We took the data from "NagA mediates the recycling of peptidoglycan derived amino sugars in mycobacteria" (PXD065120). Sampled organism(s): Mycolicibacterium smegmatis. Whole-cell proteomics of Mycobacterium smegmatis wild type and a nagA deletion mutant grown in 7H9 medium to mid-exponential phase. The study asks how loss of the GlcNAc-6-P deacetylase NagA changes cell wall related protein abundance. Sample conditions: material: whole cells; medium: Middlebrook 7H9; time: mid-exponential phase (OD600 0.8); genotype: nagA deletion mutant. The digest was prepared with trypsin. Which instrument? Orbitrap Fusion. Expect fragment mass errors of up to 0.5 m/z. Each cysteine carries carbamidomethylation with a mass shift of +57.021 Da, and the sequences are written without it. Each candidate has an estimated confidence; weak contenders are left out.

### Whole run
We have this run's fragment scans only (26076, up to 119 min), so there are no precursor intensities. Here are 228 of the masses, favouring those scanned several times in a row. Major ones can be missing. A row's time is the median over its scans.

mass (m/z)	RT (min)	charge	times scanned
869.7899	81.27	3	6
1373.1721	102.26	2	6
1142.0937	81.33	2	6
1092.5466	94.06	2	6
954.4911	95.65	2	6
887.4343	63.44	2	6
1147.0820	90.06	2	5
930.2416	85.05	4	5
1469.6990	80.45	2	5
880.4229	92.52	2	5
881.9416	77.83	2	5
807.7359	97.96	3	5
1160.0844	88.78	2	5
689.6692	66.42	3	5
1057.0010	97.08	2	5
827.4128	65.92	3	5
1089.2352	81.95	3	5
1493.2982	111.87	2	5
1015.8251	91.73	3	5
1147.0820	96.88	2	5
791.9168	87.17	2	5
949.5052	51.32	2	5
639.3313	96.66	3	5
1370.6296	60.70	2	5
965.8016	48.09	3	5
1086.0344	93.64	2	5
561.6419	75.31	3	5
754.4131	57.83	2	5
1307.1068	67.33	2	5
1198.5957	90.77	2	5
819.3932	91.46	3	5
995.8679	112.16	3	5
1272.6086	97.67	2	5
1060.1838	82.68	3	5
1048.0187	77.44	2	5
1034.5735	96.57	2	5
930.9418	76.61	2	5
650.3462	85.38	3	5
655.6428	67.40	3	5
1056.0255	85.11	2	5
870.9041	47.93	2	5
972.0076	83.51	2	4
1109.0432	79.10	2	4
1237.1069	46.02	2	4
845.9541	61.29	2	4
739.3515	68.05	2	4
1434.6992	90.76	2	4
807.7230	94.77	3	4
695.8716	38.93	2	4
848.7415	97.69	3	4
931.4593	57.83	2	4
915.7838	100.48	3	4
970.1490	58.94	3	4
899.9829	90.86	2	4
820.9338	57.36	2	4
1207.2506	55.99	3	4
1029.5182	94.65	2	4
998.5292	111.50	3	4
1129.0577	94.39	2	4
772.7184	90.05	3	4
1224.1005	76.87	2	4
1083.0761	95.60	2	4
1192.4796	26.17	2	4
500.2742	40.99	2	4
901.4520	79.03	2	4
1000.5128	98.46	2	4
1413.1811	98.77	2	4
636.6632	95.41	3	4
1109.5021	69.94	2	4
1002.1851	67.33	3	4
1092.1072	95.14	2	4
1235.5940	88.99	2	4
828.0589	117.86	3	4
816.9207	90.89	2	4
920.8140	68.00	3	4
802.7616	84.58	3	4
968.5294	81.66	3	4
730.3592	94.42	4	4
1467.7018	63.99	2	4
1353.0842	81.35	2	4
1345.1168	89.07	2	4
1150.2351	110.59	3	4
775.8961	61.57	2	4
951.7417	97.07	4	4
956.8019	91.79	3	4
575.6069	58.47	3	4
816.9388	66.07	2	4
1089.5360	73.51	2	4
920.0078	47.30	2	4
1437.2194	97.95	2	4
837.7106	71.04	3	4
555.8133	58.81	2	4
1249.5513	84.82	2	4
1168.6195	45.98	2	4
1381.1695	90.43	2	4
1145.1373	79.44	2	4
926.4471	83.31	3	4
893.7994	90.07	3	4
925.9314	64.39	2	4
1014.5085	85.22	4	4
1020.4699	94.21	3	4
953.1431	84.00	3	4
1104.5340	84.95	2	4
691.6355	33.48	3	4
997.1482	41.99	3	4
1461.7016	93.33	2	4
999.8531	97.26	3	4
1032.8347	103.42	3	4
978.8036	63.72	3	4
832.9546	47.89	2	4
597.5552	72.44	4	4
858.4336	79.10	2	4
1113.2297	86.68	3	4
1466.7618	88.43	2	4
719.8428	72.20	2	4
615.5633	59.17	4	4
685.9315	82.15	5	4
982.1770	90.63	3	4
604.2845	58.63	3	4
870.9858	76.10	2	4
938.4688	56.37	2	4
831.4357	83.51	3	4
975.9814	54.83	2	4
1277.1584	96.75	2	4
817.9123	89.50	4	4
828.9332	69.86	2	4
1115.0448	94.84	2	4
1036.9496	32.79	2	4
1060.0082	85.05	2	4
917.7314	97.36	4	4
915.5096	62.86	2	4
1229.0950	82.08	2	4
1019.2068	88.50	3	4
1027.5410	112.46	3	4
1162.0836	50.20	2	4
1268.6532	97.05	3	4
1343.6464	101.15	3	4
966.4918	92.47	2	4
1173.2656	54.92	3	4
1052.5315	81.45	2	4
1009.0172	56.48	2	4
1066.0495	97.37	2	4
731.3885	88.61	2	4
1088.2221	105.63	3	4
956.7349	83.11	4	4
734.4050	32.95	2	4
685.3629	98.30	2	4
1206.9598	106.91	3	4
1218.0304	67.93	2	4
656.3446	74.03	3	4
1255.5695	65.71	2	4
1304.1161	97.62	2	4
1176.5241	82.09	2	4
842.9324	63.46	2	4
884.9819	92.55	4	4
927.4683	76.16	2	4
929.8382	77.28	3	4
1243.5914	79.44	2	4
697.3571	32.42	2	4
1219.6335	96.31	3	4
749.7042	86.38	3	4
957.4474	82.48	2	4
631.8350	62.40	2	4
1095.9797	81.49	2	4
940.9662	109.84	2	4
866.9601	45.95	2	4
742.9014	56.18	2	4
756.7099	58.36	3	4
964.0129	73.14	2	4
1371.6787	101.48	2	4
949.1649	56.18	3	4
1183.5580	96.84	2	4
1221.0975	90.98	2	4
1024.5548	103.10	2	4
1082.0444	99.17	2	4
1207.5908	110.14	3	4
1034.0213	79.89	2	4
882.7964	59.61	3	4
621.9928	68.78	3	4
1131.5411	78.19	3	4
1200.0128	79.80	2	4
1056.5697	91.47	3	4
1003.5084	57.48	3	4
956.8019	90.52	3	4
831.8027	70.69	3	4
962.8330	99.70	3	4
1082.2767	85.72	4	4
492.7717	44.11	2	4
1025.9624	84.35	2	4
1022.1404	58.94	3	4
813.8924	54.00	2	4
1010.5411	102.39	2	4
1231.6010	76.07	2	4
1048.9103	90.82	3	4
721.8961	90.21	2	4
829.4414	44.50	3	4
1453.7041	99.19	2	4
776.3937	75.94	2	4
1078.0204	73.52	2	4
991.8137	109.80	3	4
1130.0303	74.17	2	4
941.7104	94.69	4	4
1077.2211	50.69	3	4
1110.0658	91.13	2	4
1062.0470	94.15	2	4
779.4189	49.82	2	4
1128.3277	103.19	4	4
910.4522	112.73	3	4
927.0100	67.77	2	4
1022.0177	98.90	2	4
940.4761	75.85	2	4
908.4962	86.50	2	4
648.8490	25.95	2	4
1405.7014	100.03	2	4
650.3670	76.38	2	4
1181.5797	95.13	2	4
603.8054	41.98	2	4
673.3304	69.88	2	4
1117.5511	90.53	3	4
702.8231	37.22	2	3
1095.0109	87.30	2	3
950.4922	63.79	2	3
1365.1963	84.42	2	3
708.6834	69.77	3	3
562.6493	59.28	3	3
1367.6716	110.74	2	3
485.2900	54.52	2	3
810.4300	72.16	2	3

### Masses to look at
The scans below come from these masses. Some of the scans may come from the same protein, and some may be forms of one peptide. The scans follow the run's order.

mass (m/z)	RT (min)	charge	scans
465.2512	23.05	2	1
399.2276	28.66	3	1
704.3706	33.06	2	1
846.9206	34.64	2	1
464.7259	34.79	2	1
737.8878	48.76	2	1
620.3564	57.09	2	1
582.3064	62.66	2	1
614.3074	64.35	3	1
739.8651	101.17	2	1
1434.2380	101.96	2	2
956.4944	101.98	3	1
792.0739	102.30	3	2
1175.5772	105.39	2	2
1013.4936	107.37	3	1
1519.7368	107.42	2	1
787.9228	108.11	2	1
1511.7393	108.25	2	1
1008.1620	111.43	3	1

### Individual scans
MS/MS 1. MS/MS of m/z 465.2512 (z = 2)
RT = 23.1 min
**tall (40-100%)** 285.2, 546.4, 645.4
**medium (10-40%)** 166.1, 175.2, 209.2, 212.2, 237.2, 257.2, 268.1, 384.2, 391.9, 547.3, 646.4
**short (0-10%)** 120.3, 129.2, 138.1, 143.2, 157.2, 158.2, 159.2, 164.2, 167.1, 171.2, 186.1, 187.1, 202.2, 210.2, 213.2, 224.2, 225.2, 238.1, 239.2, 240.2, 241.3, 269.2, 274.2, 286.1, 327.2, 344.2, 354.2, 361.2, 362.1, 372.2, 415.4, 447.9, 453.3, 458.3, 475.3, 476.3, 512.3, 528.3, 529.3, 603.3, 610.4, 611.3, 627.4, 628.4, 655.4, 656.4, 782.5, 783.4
Peaks accounted for: 158.2 -> y1-NH3, 175.2 -> y1, 257.2 -> a2, 274.2 -> y2, 285.2 -> b2, 344.2 -> y3-NH3, 361.2 -> y3, 384.2 -> b3, 391.9 -> y7++, 458.3 -> y4-NH3, 475.3 -> y4, 476.3 -> y4 isotope, 529.3 -> y5-NH3, 546.4 -> y5, 547.3 -> y5 isotope, 627.4 -> y6-H2O, 645.4 -> y6, 646.4 -> y6 isotope, 782.5 -> y7, 783.4 -> y7 isotope
Shortlist: {"FHVANSVR": "very strong"}

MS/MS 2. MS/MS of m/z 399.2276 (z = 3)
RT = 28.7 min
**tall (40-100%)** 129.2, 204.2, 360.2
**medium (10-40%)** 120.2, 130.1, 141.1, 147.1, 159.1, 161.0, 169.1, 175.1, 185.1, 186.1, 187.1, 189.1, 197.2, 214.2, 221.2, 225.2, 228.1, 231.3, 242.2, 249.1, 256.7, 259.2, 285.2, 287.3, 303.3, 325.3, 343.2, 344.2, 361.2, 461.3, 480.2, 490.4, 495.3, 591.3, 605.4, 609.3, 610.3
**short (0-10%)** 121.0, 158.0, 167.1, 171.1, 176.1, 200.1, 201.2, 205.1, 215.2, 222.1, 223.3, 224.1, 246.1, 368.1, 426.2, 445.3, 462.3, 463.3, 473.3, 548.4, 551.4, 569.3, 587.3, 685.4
Peaks accounted for: 120.2 -> F immonium, 129.2 -> y1-H2O, 147.1 -> y1, 186.1 -> y2-H2O, 204.2 -> y2, 214.2 -> a2, 225.2 -> b2-NH3, 242.2 -> b2, 285.2 -> y3-H2O, 303.3 -> y3 or y7++, 343.2 -> b3 or y4-NH3, 360.2 -> y4, 361.2 -> y4 isotope, 461.3 -> y5, 473.3 -> b4-NH3, 490.4 -> b4, 548.4 -> y6, 605.4 -> y7
Shortlist: {"KLTFTGSTGVGK": "very strong"}

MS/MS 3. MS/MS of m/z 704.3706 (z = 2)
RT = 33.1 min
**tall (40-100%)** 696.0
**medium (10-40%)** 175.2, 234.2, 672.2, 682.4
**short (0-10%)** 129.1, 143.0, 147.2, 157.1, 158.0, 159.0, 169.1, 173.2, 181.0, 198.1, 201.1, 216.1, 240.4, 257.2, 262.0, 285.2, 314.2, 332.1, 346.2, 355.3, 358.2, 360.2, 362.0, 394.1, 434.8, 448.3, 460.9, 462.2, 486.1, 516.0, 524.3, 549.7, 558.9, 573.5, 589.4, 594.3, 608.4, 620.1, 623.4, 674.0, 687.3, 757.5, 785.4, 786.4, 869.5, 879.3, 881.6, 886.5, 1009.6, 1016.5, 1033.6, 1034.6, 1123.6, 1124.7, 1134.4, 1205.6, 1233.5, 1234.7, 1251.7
Peaks accounted for: 129.1 -> a1, 157.1 -> y1-H2O, 175.2 -> y1, 257.2 -> a2 or y2-NH3, 285.2 -> b2, 314.2 -> a3, 358.2 -> y3-NH3, 623.4 -> y5, 785.4 -> b8, 786.4 -> b8 isotope, 869.5 -> b9-NH3, 886.5 -> b9, 1009.6 -> y9, 1016.5 -> b10-NH3, 1033.6 -> b10, 1034.6 -> b10 isotope, 1123.6 -> y11, 1124.7 -> y11 isotope, 1134.4 -> b11, 1251.7 -> y12
Shortlist: {"RQGGGISETFTVR": "very strong"}

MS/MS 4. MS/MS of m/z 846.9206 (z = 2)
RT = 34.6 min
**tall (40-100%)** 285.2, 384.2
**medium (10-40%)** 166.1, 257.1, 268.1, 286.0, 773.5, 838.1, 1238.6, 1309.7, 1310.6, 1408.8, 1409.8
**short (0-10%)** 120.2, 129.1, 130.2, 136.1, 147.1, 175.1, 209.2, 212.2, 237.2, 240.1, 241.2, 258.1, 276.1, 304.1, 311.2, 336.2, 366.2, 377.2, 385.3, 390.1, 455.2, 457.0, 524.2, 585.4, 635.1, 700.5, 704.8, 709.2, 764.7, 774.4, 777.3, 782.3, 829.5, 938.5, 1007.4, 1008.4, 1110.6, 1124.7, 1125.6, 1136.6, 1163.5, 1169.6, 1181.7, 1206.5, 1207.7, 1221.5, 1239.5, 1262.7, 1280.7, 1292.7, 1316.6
Compared with scan 1, this peptide measures about 763.34 Da heavier. Shared peaks include scan 1's b2 and b3. Shifted by that mass: scan 1's y1 to 938.5 (y7 here), y3 to 1124.7 (y9 here), y4 to 1238.6 (y10 here), y5 to 1309.7 (y11 here), y6 to 1408.8 (y12 here).
Peaks accounted for: 129.1 -> y1-H2O, 147.1 -> y1, 257.1 -> a2, 276.1 -> y2, 285.2 -> b2, 366.2 -> b3-H2O, 377.2 -> y3, 384.2 -> b3, 385.3 -> b3 isotope, 455.2 -> b4, 524.2 -> y4, 704.8 -> y12++, 773.5 -> y13++, 782.3 -> y6, 838.1 -> p-H2O++, 938.5 -> y7, 1124.7 -> y9, 1125.6 -> y9 isotope, 1169.6 -> b10, 1221.5 -> y10-NH3, 1238.6 -> y10, 1239.5 -> y10 isotope, 1292.7 -> y11-NH3, 1309.7 -> y11, 1310.6 -> y11 isotope, 1316.6 -> b11, 1408.8 -> y12, 1409.8 -> y12 isotope
Shortlist: {"FHVANSVREEFTEK": "very strong"}

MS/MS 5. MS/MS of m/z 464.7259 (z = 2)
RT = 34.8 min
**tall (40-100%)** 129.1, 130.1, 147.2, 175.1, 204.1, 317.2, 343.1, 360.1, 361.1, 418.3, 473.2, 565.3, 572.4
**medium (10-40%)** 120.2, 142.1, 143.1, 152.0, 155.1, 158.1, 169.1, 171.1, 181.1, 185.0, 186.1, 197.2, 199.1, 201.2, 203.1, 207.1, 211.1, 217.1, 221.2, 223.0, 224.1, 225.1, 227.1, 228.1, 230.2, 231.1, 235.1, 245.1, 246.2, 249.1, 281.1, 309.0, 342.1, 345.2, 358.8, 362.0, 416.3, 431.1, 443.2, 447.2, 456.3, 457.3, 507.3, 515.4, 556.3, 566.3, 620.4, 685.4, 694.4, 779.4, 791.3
Peaks accounted for: 120.2 -> F immonium, 129.1 -> y1-H2O, 147.2 -> y1, 186.1 -> y2-H2O, 204.1 -> y2, 207.1 -> a2, 217.1 -> b2-H2O, 235.1 -> b2, 317.2 -> y3, 418.3 -> y4, 565.3 -> y5, 566.3 -> y5 isotope, 694.4 -> y6
Shortlist: {"M[Oxidation]SEFTLGK": "very strong"}

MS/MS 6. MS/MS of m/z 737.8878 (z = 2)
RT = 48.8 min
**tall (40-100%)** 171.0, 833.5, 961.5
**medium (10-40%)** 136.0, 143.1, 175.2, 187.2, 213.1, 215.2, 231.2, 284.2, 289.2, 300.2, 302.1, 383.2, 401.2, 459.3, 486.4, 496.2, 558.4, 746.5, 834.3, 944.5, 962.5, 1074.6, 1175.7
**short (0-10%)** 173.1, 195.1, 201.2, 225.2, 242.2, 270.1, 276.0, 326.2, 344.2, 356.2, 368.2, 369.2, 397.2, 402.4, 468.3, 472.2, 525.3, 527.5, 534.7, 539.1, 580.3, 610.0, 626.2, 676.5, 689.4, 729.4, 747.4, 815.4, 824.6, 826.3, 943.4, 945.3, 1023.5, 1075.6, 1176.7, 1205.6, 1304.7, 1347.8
Peaks accounted for: 143.1 -> a2, 171.0 -> b2, 175.2 -> y1, 289.2 -> y2, 300.2 -> b3, 383.2 -> b4-H2O, 401.2 -> b4, 459.3 -> y4, 486.4 -> a5, 496.2 -> b5-H2O, 558.4 -> y5, 689.4 -> y6, 746.5 -> y7, 747.4 -> y7 isotope, 815.4 -> y8-H2O, 833.5 -> y8, 834.3 -> y8 isotope, 944.5 -> y9-NH3, 961.5 -> y9, 962.5 -> y9 isotope, 1074.6 -> y10, 1075.6 -> y10 isotope, 1175.7 -> y11, 1176.7 -> y11 isotope, 1304.7 -> y12
Shortlist: {"VAETIQSGMVGINR": "very strong"}

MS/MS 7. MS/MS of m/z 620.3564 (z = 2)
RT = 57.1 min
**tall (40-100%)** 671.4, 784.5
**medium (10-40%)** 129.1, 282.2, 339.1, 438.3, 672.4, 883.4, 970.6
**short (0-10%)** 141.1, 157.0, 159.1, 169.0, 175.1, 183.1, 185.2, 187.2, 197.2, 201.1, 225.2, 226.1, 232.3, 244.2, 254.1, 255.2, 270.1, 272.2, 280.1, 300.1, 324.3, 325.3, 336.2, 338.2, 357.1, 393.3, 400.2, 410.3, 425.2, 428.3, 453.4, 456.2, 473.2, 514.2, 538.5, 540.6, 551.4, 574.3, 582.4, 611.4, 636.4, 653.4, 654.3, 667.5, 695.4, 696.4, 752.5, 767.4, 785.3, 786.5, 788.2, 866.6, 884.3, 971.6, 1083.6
Peaks accounted for: 129.1 -> a2, 157.0 -> b2, 175.1 -> y1, 254.1 -> y2-H2O, 255.2 -> y2-NH3, 270.1 -> b3, 272.2 -> y2, 336.2 -> y6++, 339.1 -> b4-H2O, 357.1 -> b4, 428.3 -> a5, 438.3 -> b5-H2O, 473.2 -> y4, 551.4 -> b6-H2O, 574.3 -> y5, 611.4 -> p-H2O++, 653.4 -> y6-H2O, 654.3 -> y6-NH3, 671.4 -> y6, 672.4 -> y6 isotope, 784.5 -> y7, 785.3 -> y7 isotope, 883.4 -> y8, 884.3 -> y8 isotope, 970.6 -> y9, 971.6 -> y9 isotope, 1083.6 -> y10
Shortlist: {"GVLSVLPTSNPR": "very strong"}

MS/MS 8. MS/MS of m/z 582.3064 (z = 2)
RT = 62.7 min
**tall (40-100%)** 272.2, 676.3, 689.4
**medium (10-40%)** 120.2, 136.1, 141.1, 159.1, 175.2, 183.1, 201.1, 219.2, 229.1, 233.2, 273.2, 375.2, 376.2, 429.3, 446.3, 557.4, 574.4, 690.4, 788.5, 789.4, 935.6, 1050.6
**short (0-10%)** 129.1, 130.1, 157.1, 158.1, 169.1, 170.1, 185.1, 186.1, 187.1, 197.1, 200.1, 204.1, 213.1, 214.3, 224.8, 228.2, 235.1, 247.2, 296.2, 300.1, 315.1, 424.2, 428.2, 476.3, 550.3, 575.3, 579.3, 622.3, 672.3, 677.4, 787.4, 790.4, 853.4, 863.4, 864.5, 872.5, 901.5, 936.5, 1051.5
Peaks accounted for: 120.2 -> F immonium, 157.1 -> y1-H2O, 158.1 -> y1-NH3, 175.2 -> y1, 201.1 -> a2, 229.1 -> b2, 375.2 -> y3, 376.2 -> b3, 429.3 -> y4-NH3, 446.3 -> y4, 557.4 -> y5-NH3, 574.4 -> y5, 575.3 -> y5 isotope, 672.3 -> y6-NH3, 689.4 -> y6, 690.4 -> y6 isotope, 788.5 -> y7, 789.4 -> b7, 790.4 -> b7 isotope, 935.6 -> y8, 936.5 -> y8 isotope, 1050.6 -> y9, 1051.5 -> y9 isotope
Shortlist: {"LDFVDQASLR": "very strong"}

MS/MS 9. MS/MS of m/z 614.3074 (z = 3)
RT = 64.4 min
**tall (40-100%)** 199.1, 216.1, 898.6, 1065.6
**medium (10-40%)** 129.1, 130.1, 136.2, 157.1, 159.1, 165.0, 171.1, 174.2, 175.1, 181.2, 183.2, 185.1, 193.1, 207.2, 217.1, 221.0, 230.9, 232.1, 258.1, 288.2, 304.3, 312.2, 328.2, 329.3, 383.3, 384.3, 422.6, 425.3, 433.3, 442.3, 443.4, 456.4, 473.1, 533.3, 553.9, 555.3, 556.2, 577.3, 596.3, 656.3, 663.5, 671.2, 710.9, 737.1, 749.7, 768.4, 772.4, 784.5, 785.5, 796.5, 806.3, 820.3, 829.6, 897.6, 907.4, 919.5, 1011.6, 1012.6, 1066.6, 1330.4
Peaks accounted for: 129.1 -> y1-H2O, 230.9 -> b2, 383.3 -> y3, 456.4 -> y8++, 533.3 -> y10++, 596.3 -> y5, 671.2 -> b6-H2O or b13-H2O++, 749.7 -> y14++, 796.5 -> y7, 806.3 -> y15++, 1065.6 -> y10, 1066.6 -> y10 isotope
Shortlist: {"DDIPTFSPGDTVNVHVK": "strong"}

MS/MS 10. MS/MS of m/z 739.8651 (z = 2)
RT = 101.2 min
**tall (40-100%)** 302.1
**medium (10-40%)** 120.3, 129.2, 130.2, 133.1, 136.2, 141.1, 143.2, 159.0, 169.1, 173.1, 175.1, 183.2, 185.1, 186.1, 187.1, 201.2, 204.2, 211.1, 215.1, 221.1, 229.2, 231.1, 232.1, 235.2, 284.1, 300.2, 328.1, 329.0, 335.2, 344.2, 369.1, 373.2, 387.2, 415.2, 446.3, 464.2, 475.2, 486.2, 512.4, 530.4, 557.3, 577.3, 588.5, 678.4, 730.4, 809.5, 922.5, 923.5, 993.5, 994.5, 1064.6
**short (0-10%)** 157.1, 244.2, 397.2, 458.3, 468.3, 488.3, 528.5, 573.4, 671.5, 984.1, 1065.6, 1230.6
Peaks accounted for: 129.2 -> y1-H2O, 159.0 -> a2, 169.1 -> b2-H2O, 187.1 -> b2, 204.2 -> y2, 284.1 -> b3-H2O, 302.1 -> b3, 335.2 -> y3, 387.2 -> a4, 397.2 -> b4-H2O, 415.2 -> b4, 464.2 -> y4, 486.2 -> b5, 557.3 -> b6, 577.3 -> y5, 678.4 -> y6, 809.5 -> y7, 922.5 -> y8, 923.5 -> y8 isotope, 993.5 -> y9, 994.5 -> y9 isotope, 1064.6 -> y10, 1065.6 -> y10 isotope
Shortlist: {"ADDIAALMTLEMGK": "very strong"}

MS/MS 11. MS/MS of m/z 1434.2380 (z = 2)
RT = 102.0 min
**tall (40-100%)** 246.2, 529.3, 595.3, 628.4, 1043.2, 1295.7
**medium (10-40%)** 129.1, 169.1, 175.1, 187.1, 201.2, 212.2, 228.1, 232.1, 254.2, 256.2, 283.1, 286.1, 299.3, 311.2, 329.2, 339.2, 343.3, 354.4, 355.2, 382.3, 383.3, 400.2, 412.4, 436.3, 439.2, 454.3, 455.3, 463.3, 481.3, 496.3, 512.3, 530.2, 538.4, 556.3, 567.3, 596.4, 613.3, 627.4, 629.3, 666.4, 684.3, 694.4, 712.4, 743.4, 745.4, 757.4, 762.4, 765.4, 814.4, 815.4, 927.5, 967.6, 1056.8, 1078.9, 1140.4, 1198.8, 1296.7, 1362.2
Peaks accounted for: 129.1 -> b2, 175.1 -> y1, 212.2 -> b3-H2O, 228.1 -> y2-H2O, 246.2 -> y2, 311.2 -> b4-H2O, 329.2 -> b4, 382.3 -> b5-H2O, 400.2 -> b5, 481.3 -> b6-H2O, 512.3 -> y5-NH3, 529.3 -> y5, 530.2 -> y5 isotope, 556.3 -> b7, 595.3 -> b8-H2O, 596.4 -> b8-H2O isotope, 613.3 -> b8, 628.4 -> y6, 629.3 -> y6 isotope, 694.4 -> b9-H2O, 712.4 -> b9, 743.4 -> y7, 765.4 -> b10-H2O, 814.4 -> y8, 927.5 -> y9, 1043.2 -> y21++, 1295.7 -> y13, 1296.7 -> y13 isotope
Shortlist: {"GATVAVGGVAPGGPGNFYPATVLADVPADAR": "very strong"}

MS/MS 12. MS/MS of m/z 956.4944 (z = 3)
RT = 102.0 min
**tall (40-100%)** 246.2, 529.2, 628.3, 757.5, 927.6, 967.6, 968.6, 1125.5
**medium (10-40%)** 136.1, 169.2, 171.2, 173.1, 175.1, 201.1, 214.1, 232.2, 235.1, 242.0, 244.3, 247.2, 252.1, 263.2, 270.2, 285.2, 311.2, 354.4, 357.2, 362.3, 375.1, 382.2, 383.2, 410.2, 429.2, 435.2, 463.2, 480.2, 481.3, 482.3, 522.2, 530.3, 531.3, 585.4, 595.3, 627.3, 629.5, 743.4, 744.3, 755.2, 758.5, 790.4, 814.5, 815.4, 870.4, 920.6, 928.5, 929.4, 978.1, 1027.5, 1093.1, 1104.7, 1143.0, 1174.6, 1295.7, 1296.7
Same neutral mass as scan 11, in a different charge state and at about the same time. Shared peaks include scan 11's y1, y2, y5, y6, y7, y8, y9 and y13.
Peaks accounted for: 136.1 -> Y immonium, 175.1 -> y1, 246.2 -> y2, 311.2 -> b4-H2O, 382.2 -> b5-H2O, 529.2 -> y5, 585.4 -> a8, 595.3 -> b8-H2O, 628.3 -> y6, 629.5 -> y6 isotope, 743.4 -> y7, 744.3 -> y7 isotope, 814.5 -> y8, 815.4 -> y8 isotope, 927.6 -> y9, 928.5 -> y9 isotope, 1027.5 -> b23++, 1295.7 -> y13
Shortlist: {"GATVAVGGVAPGGPGNFYPATVLADVPADAR": "strong"}

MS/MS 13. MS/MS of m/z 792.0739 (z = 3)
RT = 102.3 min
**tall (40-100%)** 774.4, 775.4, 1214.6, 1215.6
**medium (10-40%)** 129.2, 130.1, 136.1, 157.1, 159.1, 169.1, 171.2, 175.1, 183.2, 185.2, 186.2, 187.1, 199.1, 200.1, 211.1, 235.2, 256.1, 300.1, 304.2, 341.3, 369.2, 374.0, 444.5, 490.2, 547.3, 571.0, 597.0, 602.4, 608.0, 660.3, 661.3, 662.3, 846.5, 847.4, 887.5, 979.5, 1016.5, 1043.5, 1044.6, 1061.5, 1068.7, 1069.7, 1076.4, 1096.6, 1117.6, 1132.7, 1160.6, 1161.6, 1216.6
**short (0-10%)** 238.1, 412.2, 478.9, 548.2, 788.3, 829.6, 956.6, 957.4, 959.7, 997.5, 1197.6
Peaks accounted for: 159.1 -> W immonium, 175.1 -> y1, 304.2 -> y2, 444.5 -> b7++, 490.2 -> y4, 547.3 -> y5, 548.2 -> y5 isotope, 608.0 -> y11++, 660.3 -> y6, 661.3 -> b5, 662.3 -> b5 isotope, 774.4 -> b6, 775.4 -> b6 isotope, 846.5 -> y7, 847.4 -> y7 isotope, 887.5 -> b7, 956.6 -> b8-H2O, 979.5 -> y18++, 1016.5 -> y9, 1043.5 -> b9-H2O, 1061.5 -> b9, 1117.6 -> y10, 1160.6 -> b10, 1161.6 -> b10 isotope, 1197.6 -> y11-NH3, 1214.6 -> y11, 1215.6 -> y11 isotope
Shortlist: {"M[Oxidation]RIEDLISSVPTGLWIGGEER": "very strong"}

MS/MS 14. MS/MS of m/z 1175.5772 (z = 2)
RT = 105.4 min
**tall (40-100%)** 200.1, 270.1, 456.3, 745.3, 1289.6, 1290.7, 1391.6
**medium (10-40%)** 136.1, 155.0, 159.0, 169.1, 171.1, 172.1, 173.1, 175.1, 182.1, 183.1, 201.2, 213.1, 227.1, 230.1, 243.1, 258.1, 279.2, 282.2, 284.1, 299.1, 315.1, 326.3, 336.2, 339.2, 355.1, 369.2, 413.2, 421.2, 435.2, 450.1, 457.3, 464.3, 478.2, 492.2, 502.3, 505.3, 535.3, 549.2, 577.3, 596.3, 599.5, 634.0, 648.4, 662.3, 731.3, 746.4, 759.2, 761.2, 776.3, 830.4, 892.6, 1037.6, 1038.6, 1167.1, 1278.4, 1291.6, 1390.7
Peaks accounted for: 136.1 -> Y immonium, 159.0 -> W immonium, 172.1 -> a2, 175.1 -> y1, 182.1 -> b2-H2O, 183.1 -> b2-NH3, 200.1 -> b2, 258.1 -> y2-H2O, 282.2 -> b3-NH3, 299.1 -> b3, 315.1 -> y3-H2O, 339.2 -> b4-NH3, 435.2 -> b5-H2O, 464.3 -> y4, 535.3 -> y5, 596.3 -> b6-NH3, 648.4 -> y6, 745.3 -> y7, 746.4 -> y7 isotope, 759.2 -> b7-NH3, 776.3 -> b7, 830.4 -> b8-NH3, 1289.6 -> y11, 1290.7 -> y11 isotope, 1390.7 -> y12
Shortlist: {"QAVGPCYAITPWNFPLAMGTR": "very strong"}

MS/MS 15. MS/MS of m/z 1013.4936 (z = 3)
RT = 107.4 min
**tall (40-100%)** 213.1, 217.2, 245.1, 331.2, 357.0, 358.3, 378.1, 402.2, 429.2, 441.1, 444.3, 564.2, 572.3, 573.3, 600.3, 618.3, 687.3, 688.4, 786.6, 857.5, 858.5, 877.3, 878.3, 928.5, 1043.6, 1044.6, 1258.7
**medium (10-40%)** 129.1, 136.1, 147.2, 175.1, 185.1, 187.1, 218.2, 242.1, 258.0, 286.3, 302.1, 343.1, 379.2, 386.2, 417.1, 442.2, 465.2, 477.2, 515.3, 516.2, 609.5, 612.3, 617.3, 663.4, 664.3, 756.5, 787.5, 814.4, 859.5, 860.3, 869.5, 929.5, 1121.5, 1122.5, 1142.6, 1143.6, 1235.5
Peaks accounted for: 129.1 -> y1-H2O, 147.2 -> y1, 258.0 -> y5++, 331.2 -> y3, 429.2 -> y9++, 444.3 -> y4, 465.2 -> b4, 515.3 -> y5, 572.3 -> y6, 573.3 -> y6 isotope, 617.3 -> b6-H2O, 687.3 -> y7, 786.6 -> y8, 787.5 -> y8 isotope, 857.5 -> y9, 877.3 -> b9, 928.5 -> y10, 929.5 -> y10 isotope, 1043.6 -> y11, 1044.6 -> y11 isotope, 1121.5 -> b11, 1122.5 -> b11 isotope, 1142.6 -> y12
Shortlist: {"TSM[Oxidation]ELGGNAPFIVFDDADVDAAVDGAILAK": "very strong"}

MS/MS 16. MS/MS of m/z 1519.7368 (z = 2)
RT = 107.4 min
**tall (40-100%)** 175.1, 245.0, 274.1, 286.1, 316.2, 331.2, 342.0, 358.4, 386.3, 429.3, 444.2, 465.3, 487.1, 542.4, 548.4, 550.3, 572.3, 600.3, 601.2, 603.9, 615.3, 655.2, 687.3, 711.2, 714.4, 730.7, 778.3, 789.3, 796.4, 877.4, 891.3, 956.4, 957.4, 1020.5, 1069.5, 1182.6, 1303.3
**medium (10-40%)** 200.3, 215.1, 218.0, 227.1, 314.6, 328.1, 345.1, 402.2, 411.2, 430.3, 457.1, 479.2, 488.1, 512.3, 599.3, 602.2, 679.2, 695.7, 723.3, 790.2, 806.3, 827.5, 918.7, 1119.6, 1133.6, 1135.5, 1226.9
Same neutral mass as scan 15, in a different charge state and at about the same time. Shared peaks include scan 15's b4, b9, y3, y4, y6 and y7.
Peaks accounted for: 218.0 -> y2, 331.2 -> y3, 444.2 -> y4, 465.3 -> b4, 572.3 -> y6, 687.3 -> y7, 789.3 -> b8-NH3, 790.2 -> b8-NH3 isotope, 806.3 -> b8, 877.4 -> b9, 956.4 -> b10-H2O, 957.4 -> b10-H2O isotope
Shortlist: {"TSM[Oxidation]ELGGNAPFIVFDDADVDAAVDGAILAK": "strong"}

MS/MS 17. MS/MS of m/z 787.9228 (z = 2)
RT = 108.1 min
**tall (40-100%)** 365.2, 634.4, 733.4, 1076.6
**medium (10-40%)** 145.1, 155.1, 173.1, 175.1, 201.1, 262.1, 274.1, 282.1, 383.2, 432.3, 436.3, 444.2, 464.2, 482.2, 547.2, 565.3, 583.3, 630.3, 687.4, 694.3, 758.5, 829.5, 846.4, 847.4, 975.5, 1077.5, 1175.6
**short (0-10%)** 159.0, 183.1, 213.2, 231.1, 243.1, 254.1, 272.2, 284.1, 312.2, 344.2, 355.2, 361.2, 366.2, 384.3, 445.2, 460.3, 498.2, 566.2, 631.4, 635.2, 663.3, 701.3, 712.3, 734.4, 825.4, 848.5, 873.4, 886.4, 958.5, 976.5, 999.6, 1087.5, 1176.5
Peaks accounted for: 175.1 -> y1, 262.1 -> y2, 282.1 -> b3-NH3, 344.2 -> y3-NH3, 361.2 -> y3, 383.2 -> b4-NH3, 384.3 -> b4-NH3 isotope, 432.3 -> y4, 482.2 -> b5-NH3, 547.2 -> y5, 583.3 -> b6-NH3, 634.4 -> y6, 635.2 -> y6 isotope, 701.3 -> a7, 712.3 -> b7-NH3, 733.4 -> y7, 734.4 -> y7 isotope, 825.4 -> b8-NH3, 829.5 -> y8-NH3, 846.4 -> y8, 847.4 -> y8 isotope, 958.5 -> y9-NH3, 975.5 -> y9, 976.5 -> y9 isotope, 1076.6 -> y10, 1077.5 -> y10 isotope, 1175.6 -> y11, 1176.5 -> y11 isotope
Shortlist: {"QVATVTELVSDAVSR": "very strong"}

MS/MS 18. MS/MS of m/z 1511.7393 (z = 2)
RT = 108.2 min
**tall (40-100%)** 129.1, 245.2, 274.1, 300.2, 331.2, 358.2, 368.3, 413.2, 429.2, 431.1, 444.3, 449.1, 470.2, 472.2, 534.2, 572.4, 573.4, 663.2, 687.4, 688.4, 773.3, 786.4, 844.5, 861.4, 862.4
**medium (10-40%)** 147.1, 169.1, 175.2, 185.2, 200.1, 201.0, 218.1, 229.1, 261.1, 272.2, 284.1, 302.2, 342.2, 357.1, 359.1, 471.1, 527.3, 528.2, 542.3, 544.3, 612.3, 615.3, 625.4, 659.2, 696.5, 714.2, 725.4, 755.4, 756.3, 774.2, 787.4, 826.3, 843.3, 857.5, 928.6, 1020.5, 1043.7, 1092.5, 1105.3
Compared with scan 15, this peptide measures about 15.99 Da lighter. Shared peaks include that scan's y3, y4, y6, y7, y8, y9, y10 and y11. Shifted by that mass: that scan's b4 to 449.1, b9 to 861.4, b11 to 1105.3.
Peaks accounted for: 129.1 -> y1-H2O, 147.1 -> y1, 200.1 -> y2-H2O, 218.1 -> y2, 331.2 -> y3, 431.1 -> b4-H2O, 444.3 -> y4, 449.1 -> b4, 572.4 -> y6, 573.4 -> y6 isotope, 687.4 -> y7, 773.3 -> b8-NH3, 786.4 -> y8, 787.4 -> y8 isotope, 857.5 -> y9, 861.4 -> b9, 862.4 -> b9 isotope, 928.6 -> y10, 1043.7 -> y11, 1105.3 -> b11
Shortlist: {"TSMELGGNAPFIVFDDADVDAAVDGAILAK": "strong"}

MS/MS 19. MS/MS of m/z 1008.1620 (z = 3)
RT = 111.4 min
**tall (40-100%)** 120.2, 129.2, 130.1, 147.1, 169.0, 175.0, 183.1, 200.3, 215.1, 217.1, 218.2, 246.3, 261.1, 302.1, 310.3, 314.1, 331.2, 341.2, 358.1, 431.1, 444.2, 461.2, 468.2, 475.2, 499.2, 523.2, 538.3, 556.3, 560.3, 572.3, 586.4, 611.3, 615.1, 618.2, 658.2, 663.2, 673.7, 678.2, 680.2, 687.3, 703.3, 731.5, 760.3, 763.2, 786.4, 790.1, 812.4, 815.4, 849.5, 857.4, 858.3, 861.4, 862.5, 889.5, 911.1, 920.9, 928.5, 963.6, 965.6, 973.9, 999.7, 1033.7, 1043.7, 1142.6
The same neutral mass as scan 18, at another charge, but 3 min later. Shared peaks include that scan's y2, y3, y4, y6, y7, y8, y9 and y10.
Peaks accounted for: 147.1 -> y1, 218.2 -> y2, 331.2 -> y3, 444.2 -> y4, 572.3 -> y6, 687.3 -> y7, 786.4 -> y8, 857.4 -> y9, 861.4 -> b9, 862.5 -> b9 isotope, 928.5 -> y10, 1142.6 -> y12
Shortlist: {"TSMELGGNAPFIVFDDADVDAAVDGAILAK": "strong"}

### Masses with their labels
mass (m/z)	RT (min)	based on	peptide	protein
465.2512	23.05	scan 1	FHVANSVR	Succinate semialdehyde dehydrogenase (I7G7Z8)
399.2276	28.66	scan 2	KLTFTGSTGVGK	Succinate semialdehyde dehydrogenase (I7G7Z8)
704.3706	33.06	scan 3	RQGGGISETFTVR	rplS
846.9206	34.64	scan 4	FHVANSVREEFTEK	Succinate semialdehyde dehydrogenase (I7G7Z8)
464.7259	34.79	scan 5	M[Oxidation]SEFTLGK	Succinate semialdehyde dehydrogenase (I7G7Z8)
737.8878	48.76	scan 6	VAETIQSGMVGINR	Succinate semialdehyde dehydrogenase (I7G7Z8)
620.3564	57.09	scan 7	GVLSVLPTSNPR	Succinate semialdehyde dehydrogenase (I7G7Z8)
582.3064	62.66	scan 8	LDFVDQASLR	rplS
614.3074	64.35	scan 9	DDIPTFSPGDTVNVHVK	rplS
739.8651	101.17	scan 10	ADDIAALMTLEMGK	Succinate semialdehyde dehydrogenase (I7G7Z8)
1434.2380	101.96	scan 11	GATVAVGGVAPGGPGNFYPATVLADVPADAR	Succinate semialdehyde dehydrogenase (I7G7Z8)
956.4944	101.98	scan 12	GATVAVGGVAPGGPGNFYPATVLADVPADAR	Succinate semialdehyde dehydrogenase (I7G7Z8)
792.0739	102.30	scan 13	M[Oxidation]RIEDLISSVPTGLWIGGEER	Succinate semialdehyde dehydrogenase (I7G7Z8)
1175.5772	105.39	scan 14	QAVGPCYAITPWNFPLAMGTR	Succinate semialdehyde dehydrogenase (I7G7Z8)
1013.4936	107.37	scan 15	TSM[Oxidation]ELGGNAPFIVFDDADVDAAVDGAILAK	Succinate semialdehyde dehydrogenase (I7G7Z8)
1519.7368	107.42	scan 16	TSM[Oxidation]ELGGNAPFIVFDDADVDAAVDGAILAK	Succinate semialdehyde dehydrogenase (I7G7Z8)
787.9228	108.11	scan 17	QVATVTELVSDAVSR	Succinate semialdehyde dehydrogenase (I7G7Z8)
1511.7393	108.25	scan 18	TSMELGGNAPFIVFDDADVDAAVDGAILAK	Succinate semialdehyde dehydrogenase (I7G7Z8)
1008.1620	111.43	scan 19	TSMELGGNAPFIVFDDADVDAAVDGAILAK	Succinate semialdehyde dehydrogenase (I7G7Z8)

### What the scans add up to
- Scans 1, 2, 4, 5, 6, 7, 10, 11, 12, 13, 14, 15, 16, 17, 18 and 19: 12 peptides of Succinate semialdehyde dehydrogenase (MSMEI_5386, I7G7Z8). These scans cover residues 1-21, 86-99, 144-164, 203-214, 228-239, 252-281, 295-308, 313-320, 336-381 and 429-442 of its 482 residues.
- Scans 3, 8 and 9: 3 peptides of Large ribosomal subunit protein bL19 (rplS, A0QV42). These scans cover residues 4-30 and 49-61 of its 113 residues.